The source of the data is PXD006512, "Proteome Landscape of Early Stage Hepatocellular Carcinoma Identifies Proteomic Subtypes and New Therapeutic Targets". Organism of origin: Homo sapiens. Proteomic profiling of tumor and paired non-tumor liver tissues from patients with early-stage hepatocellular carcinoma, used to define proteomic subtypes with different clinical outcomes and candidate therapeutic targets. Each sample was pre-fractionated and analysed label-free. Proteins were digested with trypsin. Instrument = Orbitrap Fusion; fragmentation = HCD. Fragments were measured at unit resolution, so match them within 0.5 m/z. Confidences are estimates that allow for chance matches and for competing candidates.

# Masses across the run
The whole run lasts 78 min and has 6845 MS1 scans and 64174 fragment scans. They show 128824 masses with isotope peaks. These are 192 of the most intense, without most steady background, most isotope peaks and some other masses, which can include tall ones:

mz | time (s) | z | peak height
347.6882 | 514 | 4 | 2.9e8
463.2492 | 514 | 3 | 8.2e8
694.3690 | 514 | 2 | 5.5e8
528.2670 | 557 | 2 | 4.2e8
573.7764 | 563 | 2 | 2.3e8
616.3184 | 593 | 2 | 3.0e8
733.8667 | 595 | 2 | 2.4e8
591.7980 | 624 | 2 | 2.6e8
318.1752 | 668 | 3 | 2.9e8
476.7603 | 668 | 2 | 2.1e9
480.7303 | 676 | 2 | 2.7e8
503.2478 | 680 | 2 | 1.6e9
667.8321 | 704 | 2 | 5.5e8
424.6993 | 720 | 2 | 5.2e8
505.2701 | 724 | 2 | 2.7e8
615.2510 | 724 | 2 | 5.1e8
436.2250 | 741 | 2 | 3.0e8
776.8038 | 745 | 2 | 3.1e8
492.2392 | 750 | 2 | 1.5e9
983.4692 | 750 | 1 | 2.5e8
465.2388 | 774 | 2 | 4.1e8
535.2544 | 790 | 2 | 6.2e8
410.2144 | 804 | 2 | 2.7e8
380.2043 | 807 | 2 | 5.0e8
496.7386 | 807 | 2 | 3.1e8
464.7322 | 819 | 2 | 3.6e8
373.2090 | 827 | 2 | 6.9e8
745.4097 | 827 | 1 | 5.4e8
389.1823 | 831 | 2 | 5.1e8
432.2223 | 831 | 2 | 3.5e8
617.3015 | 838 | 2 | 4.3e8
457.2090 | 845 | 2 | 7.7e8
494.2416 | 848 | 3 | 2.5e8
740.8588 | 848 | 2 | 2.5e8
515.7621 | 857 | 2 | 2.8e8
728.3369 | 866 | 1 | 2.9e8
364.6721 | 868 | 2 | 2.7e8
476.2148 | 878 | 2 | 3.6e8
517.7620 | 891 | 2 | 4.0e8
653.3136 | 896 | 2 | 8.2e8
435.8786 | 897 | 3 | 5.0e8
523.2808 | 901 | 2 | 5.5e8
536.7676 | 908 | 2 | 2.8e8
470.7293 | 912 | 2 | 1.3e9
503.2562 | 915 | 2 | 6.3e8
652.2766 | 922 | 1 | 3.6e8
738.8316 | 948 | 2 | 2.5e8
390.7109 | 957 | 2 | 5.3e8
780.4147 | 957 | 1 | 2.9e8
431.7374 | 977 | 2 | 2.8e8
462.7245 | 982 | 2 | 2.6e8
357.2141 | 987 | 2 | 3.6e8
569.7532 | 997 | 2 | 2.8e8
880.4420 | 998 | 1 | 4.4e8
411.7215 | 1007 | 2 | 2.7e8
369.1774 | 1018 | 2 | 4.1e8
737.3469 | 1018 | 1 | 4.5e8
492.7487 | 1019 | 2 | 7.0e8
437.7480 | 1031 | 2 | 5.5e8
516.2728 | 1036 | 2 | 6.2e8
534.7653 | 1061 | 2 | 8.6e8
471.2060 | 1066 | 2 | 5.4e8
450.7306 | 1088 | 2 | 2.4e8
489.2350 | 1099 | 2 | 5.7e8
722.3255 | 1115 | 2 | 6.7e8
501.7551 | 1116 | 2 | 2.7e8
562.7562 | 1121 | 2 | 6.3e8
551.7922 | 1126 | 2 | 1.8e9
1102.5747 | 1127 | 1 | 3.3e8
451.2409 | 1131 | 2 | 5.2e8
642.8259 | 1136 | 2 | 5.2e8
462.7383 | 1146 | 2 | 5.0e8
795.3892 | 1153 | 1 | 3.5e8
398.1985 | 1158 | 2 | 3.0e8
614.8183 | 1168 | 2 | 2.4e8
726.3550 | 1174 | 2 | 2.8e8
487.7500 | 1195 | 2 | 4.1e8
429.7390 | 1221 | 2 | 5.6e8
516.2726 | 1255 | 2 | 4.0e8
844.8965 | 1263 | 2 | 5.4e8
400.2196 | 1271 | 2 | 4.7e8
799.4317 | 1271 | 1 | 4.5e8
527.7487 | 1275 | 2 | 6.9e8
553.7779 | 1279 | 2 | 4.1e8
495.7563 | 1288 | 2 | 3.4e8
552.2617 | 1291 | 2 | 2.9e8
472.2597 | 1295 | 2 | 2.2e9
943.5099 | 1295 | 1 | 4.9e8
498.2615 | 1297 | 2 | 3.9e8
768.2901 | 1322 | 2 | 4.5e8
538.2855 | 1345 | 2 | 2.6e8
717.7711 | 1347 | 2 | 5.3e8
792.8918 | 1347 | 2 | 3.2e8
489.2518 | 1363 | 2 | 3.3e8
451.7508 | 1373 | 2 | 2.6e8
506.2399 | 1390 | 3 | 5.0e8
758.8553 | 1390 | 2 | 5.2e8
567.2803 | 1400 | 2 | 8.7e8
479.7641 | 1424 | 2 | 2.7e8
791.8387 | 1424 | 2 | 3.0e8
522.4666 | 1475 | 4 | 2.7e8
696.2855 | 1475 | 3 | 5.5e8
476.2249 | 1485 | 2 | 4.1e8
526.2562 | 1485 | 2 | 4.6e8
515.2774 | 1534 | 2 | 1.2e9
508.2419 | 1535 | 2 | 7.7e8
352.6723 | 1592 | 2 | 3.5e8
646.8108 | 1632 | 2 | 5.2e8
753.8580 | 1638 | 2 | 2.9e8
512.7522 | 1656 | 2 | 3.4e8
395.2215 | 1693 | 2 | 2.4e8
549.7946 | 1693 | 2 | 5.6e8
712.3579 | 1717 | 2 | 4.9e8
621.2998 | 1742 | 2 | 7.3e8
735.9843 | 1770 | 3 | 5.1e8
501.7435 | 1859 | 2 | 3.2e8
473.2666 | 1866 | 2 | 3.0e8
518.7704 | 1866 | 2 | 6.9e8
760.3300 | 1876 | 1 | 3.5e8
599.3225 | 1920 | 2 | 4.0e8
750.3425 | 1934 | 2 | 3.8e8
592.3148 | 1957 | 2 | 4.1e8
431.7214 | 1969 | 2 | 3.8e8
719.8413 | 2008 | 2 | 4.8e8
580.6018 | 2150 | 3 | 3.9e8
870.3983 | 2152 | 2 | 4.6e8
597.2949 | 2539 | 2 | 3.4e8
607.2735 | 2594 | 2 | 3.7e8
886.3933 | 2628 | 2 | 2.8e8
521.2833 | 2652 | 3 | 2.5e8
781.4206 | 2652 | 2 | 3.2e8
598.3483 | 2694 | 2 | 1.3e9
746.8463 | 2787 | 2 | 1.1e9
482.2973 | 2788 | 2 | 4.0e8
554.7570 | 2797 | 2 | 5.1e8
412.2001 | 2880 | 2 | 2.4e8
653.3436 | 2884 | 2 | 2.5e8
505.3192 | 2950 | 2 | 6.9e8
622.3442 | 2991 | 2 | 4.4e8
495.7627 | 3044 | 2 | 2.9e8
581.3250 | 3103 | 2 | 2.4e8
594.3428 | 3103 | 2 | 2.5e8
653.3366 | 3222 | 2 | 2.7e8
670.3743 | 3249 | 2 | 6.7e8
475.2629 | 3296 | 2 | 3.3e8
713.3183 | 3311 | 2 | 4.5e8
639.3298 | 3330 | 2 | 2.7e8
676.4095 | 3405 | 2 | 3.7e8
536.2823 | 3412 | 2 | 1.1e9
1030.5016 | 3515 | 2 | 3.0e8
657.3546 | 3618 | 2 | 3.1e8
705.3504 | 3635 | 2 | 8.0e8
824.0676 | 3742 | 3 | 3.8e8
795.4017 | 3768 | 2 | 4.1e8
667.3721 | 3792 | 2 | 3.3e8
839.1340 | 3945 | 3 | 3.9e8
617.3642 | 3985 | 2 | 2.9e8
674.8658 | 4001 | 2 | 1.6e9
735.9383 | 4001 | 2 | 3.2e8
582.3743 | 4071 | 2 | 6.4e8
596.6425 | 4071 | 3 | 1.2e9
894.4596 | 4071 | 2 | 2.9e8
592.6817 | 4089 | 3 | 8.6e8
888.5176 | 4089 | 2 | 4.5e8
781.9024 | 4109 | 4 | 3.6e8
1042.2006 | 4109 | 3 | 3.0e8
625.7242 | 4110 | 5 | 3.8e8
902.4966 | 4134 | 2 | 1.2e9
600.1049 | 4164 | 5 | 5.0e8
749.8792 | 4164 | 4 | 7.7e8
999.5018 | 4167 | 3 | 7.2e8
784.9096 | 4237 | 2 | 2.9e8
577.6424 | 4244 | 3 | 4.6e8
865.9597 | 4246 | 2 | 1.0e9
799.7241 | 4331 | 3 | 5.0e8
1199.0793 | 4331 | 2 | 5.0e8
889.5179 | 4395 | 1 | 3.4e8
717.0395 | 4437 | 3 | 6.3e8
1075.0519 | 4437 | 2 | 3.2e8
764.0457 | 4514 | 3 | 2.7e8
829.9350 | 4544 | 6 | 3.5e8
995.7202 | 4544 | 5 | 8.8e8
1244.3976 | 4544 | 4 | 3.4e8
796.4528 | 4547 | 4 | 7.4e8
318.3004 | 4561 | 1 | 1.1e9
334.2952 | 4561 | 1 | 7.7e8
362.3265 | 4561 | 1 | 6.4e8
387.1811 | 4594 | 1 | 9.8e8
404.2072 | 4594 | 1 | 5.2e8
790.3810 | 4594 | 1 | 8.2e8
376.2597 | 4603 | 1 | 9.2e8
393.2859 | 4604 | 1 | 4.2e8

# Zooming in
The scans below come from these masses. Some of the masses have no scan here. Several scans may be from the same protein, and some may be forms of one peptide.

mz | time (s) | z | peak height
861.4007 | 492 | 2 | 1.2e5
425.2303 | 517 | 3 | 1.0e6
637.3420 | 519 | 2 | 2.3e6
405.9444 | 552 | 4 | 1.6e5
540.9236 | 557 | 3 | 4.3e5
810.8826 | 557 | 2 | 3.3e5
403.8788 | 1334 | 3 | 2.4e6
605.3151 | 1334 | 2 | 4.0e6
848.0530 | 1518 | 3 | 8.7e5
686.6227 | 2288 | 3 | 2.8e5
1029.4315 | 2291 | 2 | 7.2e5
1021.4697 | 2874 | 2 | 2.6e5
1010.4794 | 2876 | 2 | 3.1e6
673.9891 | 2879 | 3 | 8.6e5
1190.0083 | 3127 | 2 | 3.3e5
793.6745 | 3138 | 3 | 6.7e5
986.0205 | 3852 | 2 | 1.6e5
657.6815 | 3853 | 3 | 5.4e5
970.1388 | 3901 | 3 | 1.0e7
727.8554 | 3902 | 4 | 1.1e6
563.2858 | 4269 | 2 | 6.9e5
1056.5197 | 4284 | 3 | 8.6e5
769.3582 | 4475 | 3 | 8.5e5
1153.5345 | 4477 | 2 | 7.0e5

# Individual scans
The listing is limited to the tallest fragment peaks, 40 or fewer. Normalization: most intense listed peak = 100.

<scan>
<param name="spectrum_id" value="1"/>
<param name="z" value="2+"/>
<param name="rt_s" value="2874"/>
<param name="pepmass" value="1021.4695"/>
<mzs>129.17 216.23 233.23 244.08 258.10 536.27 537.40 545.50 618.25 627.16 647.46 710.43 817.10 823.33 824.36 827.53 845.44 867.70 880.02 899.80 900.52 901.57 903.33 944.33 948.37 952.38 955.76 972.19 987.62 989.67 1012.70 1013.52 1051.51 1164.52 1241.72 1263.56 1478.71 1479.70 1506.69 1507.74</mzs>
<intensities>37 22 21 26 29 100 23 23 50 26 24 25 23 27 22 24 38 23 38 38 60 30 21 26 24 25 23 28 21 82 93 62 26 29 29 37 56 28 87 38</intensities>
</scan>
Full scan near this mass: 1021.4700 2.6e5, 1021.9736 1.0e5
Ion assignments:
536.27  y4
899.80  y17++
244.08  b2
823.33  b9
952.38  b10
1051.51  b11
1164.52  b12
1263.56  b13
1506.69  b15
129.17  y1-H2O
258.10  y2-H2O
216.23  a2
1012.70  precursor-H2O++
537.40  y4 13C
1507.74  b15 13C
Putative peptide: NETGGGEGVEVLVNEPYEK plus a sodium ion in place of a proton (+21.982 Da), site not determined (uncertain)

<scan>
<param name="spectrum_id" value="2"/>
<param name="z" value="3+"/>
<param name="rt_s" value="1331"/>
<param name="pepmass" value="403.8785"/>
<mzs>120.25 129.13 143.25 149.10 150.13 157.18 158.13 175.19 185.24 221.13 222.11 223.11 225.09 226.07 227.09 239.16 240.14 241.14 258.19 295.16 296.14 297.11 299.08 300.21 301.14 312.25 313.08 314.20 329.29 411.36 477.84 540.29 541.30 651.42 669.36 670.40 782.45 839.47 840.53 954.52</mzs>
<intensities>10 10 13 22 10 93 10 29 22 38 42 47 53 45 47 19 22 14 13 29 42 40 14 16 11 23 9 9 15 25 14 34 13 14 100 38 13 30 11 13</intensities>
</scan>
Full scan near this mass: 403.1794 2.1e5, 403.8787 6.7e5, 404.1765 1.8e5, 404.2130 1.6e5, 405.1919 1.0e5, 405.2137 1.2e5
Ion assignments:
175.19  y1
312.25  y2
411.36  y3
540.29  y4
669.36  y5
782.45  y6
839.47  y7
954.52  y8
477.84  y8++
185.24  b2
295.16  y2-NH3
651.42  y5-H2O
157.18  a2 or y1-H2O
840.53  y7 13C
Putative peptide: ALAN[Deamidated]GIEEVHR (probable)

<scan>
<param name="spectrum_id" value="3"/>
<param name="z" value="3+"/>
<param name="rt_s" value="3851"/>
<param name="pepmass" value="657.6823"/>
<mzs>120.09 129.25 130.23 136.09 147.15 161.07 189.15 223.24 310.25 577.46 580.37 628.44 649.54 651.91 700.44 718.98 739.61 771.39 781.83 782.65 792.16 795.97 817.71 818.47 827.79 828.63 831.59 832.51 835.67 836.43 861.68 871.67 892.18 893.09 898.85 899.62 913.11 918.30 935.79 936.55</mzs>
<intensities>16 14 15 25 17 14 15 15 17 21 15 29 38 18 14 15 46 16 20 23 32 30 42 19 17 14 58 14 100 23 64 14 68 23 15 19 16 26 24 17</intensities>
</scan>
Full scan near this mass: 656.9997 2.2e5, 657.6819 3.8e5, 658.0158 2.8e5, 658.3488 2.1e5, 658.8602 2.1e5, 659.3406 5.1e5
Ion assignments:
147.15  y1
310.25  y2
792.16  y13++
835.67  y14++
892.18  y15++
935.79  y16++
189.15  b2
649.54  b6
577.46  b10++
739.61  b13++
795.97  b14++
831.59  b15++
913.11  b16++
130.23  y1-NH3
161.07  a2
651.91  precursor-H2O+++
120.09  immonium F
136.09  immonium Y
Putative peptide: TSLSFLNRPDLPNLAYK with a sodium ion in place of a proton (+21.982 Da); the site is not settled (probable)

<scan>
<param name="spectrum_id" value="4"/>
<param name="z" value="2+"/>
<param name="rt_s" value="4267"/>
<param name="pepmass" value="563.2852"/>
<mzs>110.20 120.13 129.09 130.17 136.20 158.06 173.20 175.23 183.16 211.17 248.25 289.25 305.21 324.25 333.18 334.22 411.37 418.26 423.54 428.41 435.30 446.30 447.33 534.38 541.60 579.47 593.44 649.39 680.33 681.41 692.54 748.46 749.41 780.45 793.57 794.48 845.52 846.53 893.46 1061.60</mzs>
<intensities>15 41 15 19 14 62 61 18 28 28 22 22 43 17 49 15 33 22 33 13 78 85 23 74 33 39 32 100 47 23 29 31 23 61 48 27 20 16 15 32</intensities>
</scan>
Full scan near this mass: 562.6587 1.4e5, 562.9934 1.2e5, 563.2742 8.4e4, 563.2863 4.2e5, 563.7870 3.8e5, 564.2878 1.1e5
Ion assignments:
333.18  y3
593.44  y5
793.57  b7
129.09  y1-H2O
130.17  y1-NH3
158.06  a2
418.26  a4
428.41  b4-H2O or y4-H2O
446.30  y4 or b4
680.33  y6 or b6
120.13  immonium F
794.48  b7 13C
Putative peptide: QGIM[Oxidation]SFLEGK (probable)

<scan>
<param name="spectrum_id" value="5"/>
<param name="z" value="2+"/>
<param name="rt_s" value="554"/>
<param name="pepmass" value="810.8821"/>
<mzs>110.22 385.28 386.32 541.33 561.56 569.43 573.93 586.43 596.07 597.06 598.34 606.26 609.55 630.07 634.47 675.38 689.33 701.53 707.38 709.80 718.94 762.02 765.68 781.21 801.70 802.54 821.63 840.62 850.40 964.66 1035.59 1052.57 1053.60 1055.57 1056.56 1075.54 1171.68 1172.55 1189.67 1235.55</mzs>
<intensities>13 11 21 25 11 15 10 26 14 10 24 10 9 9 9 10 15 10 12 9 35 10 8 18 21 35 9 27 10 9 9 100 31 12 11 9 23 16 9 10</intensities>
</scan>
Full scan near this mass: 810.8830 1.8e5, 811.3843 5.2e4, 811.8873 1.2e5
Ion assignments:
386.32  y3
598.34  y5
840.62  y7
1052.57  y9
1189.67  y10
718.94  y12++
569.43  b5
781.21  b7
1235.55  b11
1035.59  y9-NH3
1171.68  y10-H2O
586.43  y10-H2O++
541.33  a5
675.38  y11++ or b12++
110.22  immonium H
1053.60  y9 13C
1172.55  y10-H2O 13C
Putative peptide: ALSC[Carbamidomethyl]HPDKNPDNPR (secure)

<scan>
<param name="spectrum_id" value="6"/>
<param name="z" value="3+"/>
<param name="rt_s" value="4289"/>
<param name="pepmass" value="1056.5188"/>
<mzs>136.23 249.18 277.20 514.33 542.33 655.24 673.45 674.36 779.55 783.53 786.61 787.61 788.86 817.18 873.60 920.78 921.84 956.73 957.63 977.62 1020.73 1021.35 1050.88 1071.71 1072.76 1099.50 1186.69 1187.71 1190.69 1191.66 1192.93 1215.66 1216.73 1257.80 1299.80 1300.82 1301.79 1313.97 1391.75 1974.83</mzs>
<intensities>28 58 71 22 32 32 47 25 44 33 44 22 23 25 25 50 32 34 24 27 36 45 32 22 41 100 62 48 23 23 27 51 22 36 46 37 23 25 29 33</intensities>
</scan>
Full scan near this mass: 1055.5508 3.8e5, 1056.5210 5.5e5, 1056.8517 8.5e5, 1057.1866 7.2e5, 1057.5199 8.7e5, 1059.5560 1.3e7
Ion assignments: nothing assigned
Putative peptide: no peptide assigned

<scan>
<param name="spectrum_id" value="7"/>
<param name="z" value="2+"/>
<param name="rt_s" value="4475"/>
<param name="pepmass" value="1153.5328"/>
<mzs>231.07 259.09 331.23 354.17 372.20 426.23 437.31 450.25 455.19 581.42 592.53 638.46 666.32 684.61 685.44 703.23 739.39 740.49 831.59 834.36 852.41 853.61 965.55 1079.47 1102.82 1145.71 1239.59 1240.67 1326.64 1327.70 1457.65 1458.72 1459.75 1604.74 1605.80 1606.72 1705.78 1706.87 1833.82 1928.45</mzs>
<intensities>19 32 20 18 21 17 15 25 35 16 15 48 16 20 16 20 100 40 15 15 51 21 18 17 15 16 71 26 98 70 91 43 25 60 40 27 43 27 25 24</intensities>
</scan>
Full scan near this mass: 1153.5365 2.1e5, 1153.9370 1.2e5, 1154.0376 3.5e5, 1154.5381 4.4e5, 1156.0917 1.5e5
Ion assignments:
450.25  y3
581.42  y4
638.46  y5
739.39  y6
852.41  y7
965.55  y8
1079.47  y9
1239.59  y10
1326.64  y11
1457.65  y12
1604.74  y13
1705.78  y14
1833.82  y15
259.09  b2
372.20  b3
834.36  y7-H2O
354.17  b3-H2O
455.19  b4-H2O
231.07  a2
740.49  y6 13C
1240.67  y10 13C
1327.70  y11 13C
1458.72  y12 13C
1605.80  y13 13C
1706.87  y14 13C
Putative peptide: EELTQTFMSC[Carbamidomethyl]NLITGMFQR (secure)

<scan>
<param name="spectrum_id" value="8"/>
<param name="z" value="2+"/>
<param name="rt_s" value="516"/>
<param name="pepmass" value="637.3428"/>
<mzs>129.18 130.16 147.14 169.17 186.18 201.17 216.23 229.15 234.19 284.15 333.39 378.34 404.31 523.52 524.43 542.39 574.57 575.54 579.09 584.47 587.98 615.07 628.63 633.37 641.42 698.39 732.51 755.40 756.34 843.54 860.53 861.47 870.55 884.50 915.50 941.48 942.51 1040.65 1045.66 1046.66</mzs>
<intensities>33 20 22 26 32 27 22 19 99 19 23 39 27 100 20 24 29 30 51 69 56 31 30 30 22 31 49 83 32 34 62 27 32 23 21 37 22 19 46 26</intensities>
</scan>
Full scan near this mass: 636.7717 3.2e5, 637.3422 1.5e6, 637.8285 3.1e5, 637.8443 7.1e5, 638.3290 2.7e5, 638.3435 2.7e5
Ion assignments:
147.14  y1
234.19  y2
333.39  y3
404.31  y4
633.37  y6
732.51  y7
860.53  y8
1045.66  y9
523.52  y9++
587.98  y10++
229.15  b2
542.39  b4
641.42  b5
755.40  b6
378.34  b6++
870.55  b7
941.48  b8
1040.65  b9
129.18  y1-H2O
216.23  y2-H2O
201.17  a2
628.63  precursor-H2O++
756.34  b6 13C
861.47  y8 13C
942.51  b8 13C
1046.66  y9 13C
Putative peptide: VEK[Carbamidomethyl]QVNDAVSK (probable)

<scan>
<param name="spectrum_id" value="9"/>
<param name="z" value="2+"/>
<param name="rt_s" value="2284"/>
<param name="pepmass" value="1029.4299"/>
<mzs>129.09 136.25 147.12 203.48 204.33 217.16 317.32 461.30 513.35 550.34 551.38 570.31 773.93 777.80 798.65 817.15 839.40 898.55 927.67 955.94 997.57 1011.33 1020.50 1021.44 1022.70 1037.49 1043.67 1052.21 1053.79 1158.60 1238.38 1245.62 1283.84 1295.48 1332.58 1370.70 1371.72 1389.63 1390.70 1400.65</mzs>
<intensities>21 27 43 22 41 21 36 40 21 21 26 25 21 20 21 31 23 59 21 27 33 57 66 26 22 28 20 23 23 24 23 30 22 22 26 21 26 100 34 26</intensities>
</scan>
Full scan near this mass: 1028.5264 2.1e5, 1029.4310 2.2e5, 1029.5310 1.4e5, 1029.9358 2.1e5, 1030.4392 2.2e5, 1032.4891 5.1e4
Ion assignments:
147.12  y1
204.33  y2
317.32  y3
1158.60  y11
1245.62  y12
1332.58  y13
1389.63  y14
817.15  y17++
898.55  y18++
955.94  y19++
513.35  b4
570.31  b5
1037.49  b10
1295.48  b13
1371.72  y14-H2O
1020.50  precursor-H2O++
136.25  immonium Y
1390.70  y14 13C
Putative peptide: FDYSGVGSSDGNSEESTLGK plus a sodium ion in place of a proton (+21.982 Da), site not determined (probable)

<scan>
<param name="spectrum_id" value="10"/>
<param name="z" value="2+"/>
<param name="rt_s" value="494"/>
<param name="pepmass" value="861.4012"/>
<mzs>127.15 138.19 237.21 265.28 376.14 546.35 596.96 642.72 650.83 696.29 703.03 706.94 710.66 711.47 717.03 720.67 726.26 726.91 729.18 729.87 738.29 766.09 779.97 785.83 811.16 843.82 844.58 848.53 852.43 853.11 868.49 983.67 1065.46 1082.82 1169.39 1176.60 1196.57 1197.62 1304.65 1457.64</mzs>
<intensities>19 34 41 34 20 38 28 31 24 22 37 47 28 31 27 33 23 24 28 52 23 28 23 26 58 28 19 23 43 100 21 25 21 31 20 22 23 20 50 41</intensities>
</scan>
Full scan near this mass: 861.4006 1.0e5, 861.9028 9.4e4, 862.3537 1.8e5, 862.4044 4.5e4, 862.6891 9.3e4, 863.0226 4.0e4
Ion assignments:
546.35  y5
868.49  y7
983.67  y8
1082.82  y9
1196.57  y10
1457.64  y12
811.16  y13++
265.28  b2
1176.60  b9
738.29  b12++
237.21  a2
711.47  a6
852.43  precursor-H2O++
1197.62  y10 13C
Putative peptide: TYTC[Carbamidomethyl]NVDHK[Carbamidomethyl]PSNTK (uncertain); alternatively TYTC[Carbamidomethyl]NVDH[Carbamidomethyl]KPSNTK (outside chance)

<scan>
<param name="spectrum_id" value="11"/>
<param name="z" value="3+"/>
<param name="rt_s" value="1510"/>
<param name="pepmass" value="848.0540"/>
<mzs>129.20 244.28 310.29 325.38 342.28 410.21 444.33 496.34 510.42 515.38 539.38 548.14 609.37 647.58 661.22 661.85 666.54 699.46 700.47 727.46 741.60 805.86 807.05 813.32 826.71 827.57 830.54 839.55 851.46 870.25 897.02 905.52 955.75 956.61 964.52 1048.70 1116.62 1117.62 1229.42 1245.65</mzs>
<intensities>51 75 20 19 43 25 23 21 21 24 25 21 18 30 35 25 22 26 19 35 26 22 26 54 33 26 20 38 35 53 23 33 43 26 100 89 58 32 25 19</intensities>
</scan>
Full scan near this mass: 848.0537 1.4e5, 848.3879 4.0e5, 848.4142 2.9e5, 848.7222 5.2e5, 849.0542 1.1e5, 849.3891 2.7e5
Ion assignments:
244.28  y2
444.33  y4
515.38  y5
699.46  y7
827.57  y8
956.61  y9
1116.62  y10
1245.65  y11
839.55  y14++
342.28  b4
510.42  b6
129.20  y1-H2O
830.54  y14-H2O++
1117.62  y10 13C
Putative peptide: KAAAPAPEEEM[Carbamidomethyl]DEC[Carbamidomethyl]EQALAAEPK (outside chance); alternatively KAAAPAPE[Carbamidomethyl]EEMDEC[Carbamidomethyl]EQALAAEPK (outside chance); alternatively KAAAPAPEE[Carbamidomethyl]EMDEC[Carbamidomethyl]EQALAAEPK (outside chance); alternatively KAAAPAPEEEMD[Carbamidomethyl]EC[Carbamidomethyl]EQALAAEPK (outside chance)

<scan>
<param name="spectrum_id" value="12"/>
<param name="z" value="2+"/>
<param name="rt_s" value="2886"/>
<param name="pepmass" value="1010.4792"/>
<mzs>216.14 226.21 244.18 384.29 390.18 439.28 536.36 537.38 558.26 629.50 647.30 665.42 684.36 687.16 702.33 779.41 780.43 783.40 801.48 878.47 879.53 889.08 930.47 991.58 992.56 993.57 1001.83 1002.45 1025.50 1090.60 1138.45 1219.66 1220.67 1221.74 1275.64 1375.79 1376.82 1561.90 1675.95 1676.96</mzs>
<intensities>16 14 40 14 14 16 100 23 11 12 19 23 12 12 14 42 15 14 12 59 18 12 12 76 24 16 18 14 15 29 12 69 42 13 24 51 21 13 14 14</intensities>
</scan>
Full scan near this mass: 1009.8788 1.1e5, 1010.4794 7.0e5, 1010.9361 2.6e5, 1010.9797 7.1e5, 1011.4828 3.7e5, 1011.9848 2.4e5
Ion assignments:
439.28  y3
536.36  y4
665.42  y5
779.41  y6
878.47  y7
991.58  y8
1090.60  y9
1219.66  y10
1375.79  y12
1561.90  y14
1675.95  y16
889.08  y17++
244.18  b2
702.33  b8
801.48  b9
930.47  b10
647.30  y5-H2O
226.21  b2-H2O
384.29  b4-H2O
684.36  b8-H2O
783.40  b9-H2O
216.14  a2
1001.83  precursor-H2O++
537.38  y4 13C
780.43  y6 13C
879.53  y7 13C
992.56  y8 13C
1220.67  y10 13C
1376.82  y12 13C
1676.96  y16 13C
Putative peptide: NETGGGEGVEVLVNEPYEK (secure)

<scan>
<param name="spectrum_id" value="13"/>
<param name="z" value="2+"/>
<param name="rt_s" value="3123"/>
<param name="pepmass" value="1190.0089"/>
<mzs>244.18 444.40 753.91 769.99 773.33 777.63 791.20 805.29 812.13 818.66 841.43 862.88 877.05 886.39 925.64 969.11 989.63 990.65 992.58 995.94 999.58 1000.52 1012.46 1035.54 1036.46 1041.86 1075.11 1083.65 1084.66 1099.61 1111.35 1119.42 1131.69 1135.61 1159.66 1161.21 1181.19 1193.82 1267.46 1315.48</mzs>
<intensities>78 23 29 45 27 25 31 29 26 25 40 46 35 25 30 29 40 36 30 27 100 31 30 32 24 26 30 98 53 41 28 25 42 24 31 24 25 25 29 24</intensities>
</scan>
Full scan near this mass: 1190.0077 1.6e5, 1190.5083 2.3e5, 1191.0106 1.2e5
Ion assignments:
244.18  y2
444.40  y4
1267.46  y11
886.39  y15++
999.58  y17++
1083.65  y19++
1119.42  y20++
1181.19  precursor-H2O++
Putative peptide: AAAPAPEEEMDEC[Carbamidomethyl]EQALAAEPK, carrying a sodium ion in place of a proton (+21.982 Da) at an undetermined site (uncertain)

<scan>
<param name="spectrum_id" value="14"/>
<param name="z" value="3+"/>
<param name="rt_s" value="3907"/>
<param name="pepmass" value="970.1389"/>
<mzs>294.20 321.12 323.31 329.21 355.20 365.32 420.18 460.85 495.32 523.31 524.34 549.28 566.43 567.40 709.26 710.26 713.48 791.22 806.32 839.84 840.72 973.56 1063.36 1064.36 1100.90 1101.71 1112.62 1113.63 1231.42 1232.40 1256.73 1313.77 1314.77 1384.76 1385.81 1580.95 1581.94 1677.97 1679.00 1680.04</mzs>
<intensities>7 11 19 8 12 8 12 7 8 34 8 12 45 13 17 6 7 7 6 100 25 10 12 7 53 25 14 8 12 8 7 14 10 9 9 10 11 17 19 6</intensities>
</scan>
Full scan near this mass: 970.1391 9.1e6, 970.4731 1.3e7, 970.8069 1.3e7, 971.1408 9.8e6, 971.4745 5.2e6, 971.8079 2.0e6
Ion assignments:
566.43  y5
713.48  y6
973.56  y8
1256.73  y11
1313.77  y12
1384.76  y13
495.32  y14+++
1580.95  y15
791.22  y15++
1677.97  y16
839.84  y16++
1100.90  y21++
321.12  b2
420.18  b3
549.28  b4
709.26  b5
806.32  b6
1063.36  b8
1231.42  b10
523.31  b8-H2O++
355.20  y3-NH3 or b5++
567.40  y5 13C
710.26  b5 13C
1064.36  b8 13C
1232.40  b10 13C
1314.77  y12 13C
1385.81  y13 13C
1581.94  y15 13C
1679.00  y16 13C
Putative peptide: C[Carbamidomethyl]C[Carbamidomethyl]VEC[Carbamidomethyl]PPC[Carbamidomethyl]PAPPVAGPSVFLFPPKPK (secure)

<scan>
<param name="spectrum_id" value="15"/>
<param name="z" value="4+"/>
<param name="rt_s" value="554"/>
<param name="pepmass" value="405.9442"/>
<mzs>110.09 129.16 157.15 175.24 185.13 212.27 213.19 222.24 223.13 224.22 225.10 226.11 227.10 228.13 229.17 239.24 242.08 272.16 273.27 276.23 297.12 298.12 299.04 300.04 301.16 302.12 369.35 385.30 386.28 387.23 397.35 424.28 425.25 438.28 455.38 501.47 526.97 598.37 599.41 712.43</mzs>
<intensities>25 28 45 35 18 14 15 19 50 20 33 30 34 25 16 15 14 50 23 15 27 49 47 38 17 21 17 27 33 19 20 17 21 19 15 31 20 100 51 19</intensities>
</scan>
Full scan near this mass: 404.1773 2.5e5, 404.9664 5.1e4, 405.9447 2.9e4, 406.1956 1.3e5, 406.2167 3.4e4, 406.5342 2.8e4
Ion assignments:
175.24  y1
386.28  y3
501.47  y4
598.37  y5
712.43  y6
526.97  y9++
185.13  b2
455.38  b8++
157.15  a2 or y1-H2O
272.16  y2 or b3
110.09  immonium H
599.41  y5 13C
Putative peptide: ALSC[Carbamidomethyl]HPDKNPDNPR (secure)

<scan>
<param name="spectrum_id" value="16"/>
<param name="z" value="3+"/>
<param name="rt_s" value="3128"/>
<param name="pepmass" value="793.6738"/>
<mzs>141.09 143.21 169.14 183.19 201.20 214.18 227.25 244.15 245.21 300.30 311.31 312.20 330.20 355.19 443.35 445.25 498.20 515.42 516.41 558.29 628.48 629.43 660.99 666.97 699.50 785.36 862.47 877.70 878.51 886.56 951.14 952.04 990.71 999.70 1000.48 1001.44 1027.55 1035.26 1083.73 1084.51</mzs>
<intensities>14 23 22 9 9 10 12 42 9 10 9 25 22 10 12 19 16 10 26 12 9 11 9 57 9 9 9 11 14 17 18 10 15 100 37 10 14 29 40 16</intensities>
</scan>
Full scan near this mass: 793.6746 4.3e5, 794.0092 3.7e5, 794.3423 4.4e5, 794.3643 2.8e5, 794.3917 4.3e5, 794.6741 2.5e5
Ion assignments:
244.15  y2
515.42  y5
628.48  y6
699.50  y7
886.56  y15++
951.14  y16++
999.70  y17++
1035.26  y18++
1083.73  y19++
143.21  b2
214.18  b3
311.31  b4
355.19  y3-H2O
498.20  y5-NH3
Putative peptide: AAAPAPEEEMDEC[Carbamidomethyl]EQALAAEPK and a sodium ion in place of a proton (+21.982 Da), position not fixed by the fragments (probable)

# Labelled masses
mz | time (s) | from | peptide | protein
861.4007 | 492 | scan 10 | TYTC[Carbamidomethyl]NVDHK[Carbamidomethyl]PSNTK (uncertain) | IGHG2 (or a close relative), if the peptide is right
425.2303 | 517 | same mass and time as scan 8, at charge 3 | VEK[Carbamidomethyl]QVNDAVSK | ALDH5A1
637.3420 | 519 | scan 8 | VEK[Carbamidomethyl]QVNDAVSK | ALDH5A1
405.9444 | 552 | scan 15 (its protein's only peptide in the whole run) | ALSC[Carbamidomethyl]HPDKNPDNPR | DNAJC17 (rests on one peptide)
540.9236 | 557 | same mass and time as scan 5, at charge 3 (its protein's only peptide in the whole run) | ALSC[Carbamidomethyl]HPDKNPDNPR | DNAJC17 (rests on one peptide)
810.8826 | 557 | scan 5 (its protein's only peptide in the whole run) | ALSC[Carbamidomethyl]HPDKNPDNPR | DNAJC17 (rests on one peptide)
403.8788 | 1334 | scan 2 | ALAN[Deamidated]GIEEVHR | APOL3
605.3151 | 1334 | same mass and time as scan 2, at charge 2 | ALAN[Deamidated]GIEEVHR | APOL3
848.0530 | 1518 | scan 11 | KAAAPAPEEEM[Carbamidomethyl]DEC[Carbamidomethyl]EQALAAEPK (only a guess) | EEF1G, if the peptide is right
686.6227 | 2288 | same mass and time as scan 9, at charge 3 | FDYSGVGSSDGNSEESTLGK, carrying a sodium ion in place of a proton (+21.982 Da) at an undetermined site | ABHD10
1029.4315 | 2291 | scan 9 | FDYSGVGSSDGNSEESTLGK + a sodium ion in place of a proton (+21.982 Da) (site open) | ABHD10
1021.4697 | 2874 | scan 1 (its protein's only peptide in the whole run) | NETGGGEGVEVLVNEPYEK and a sodium ion in place of a proton (+21.982 Da), position not fixed by the fragments (only a guess) | PITPNA, if the peptide is right (rests on one peptide)
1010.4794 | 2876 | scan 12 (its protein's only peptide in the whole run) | NETGGGEGVEVLVNEPYEK | PITPNA (rests on one peptide)
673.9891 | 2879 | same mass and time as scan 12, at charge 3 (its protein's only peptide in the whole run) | NETGGGEGVEVLVNEPYEK | PITPNA (rests on one peptide)
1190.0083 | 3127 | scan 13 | AAAPAPEEEMDEC[Carbamidomethyl]EQALAAEPK with a sodium ion in place of a proton (+21.982 Da); the site is not settled (only a guess) | EEF1G, if the peptide is right
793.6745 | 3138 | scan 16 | AAAPAPEEEMDEC[Carbamidomethyl]EQALAAEPK with a sodium ion in place of a proton (+21.982 Da); the site is not settled | EEF1G
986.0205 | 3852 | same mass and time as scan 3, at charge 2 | TSLSFLNRPDLPNLAYK, carrying a sodium ion in place of a proton (+21.982 Da) at an undetermined site | ABHD10
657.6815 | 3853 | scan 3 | TSLSFLNRPDLPNLAYK with a sodium ion in place of a proton (+21.982 Da); the site is not settled | ABHD10
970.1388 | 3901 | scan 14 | C[Carbamidomethyl]C[Carbamidomethyl]VEC[Carbamidomethyl]PPC[Carbamidomethyl]PAPPVAGPSVFLFPPKPK | IGHG2
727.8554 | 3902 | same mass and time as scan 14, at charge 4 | C[Carbamidomethyl]C[Carbamidomethyl]VEC[Carbamidomethyl]PPC[Carbamidomethyl]PAPPVAGPSVFLFPPKPK | IGHG2
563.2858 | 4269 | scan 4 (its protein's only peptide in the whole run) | QGIM[Oxidation]SFLEGK | ANKK1 (rests on one peptide)
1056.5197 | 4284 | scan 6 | unknown | -
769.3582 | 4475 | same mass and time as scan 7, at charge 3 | EELTQTFMSC[Carbamidomethyl]NLITGMFQR | EEF1G
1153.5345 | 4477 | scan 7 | EELTQTFMSC[Carbamidomethyl]NLITGMFQR | EEF1G

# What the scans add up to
- Scans 3 and 9: 2 peptides of Palmitoyl-protein thioesterase ABHD10, mitochondrial (ABHD10, Q9NUJ1). These scans cover residues 53-69 and 110-129 of its 306 residues.
- Scans 7 and 16: 2 peptides of Elongation factor 1-gamma (EEF1G, P26641). These scans cover residues 254-275 and 330-348 of its 437 residues. Scans 11 and 13 may belong here too.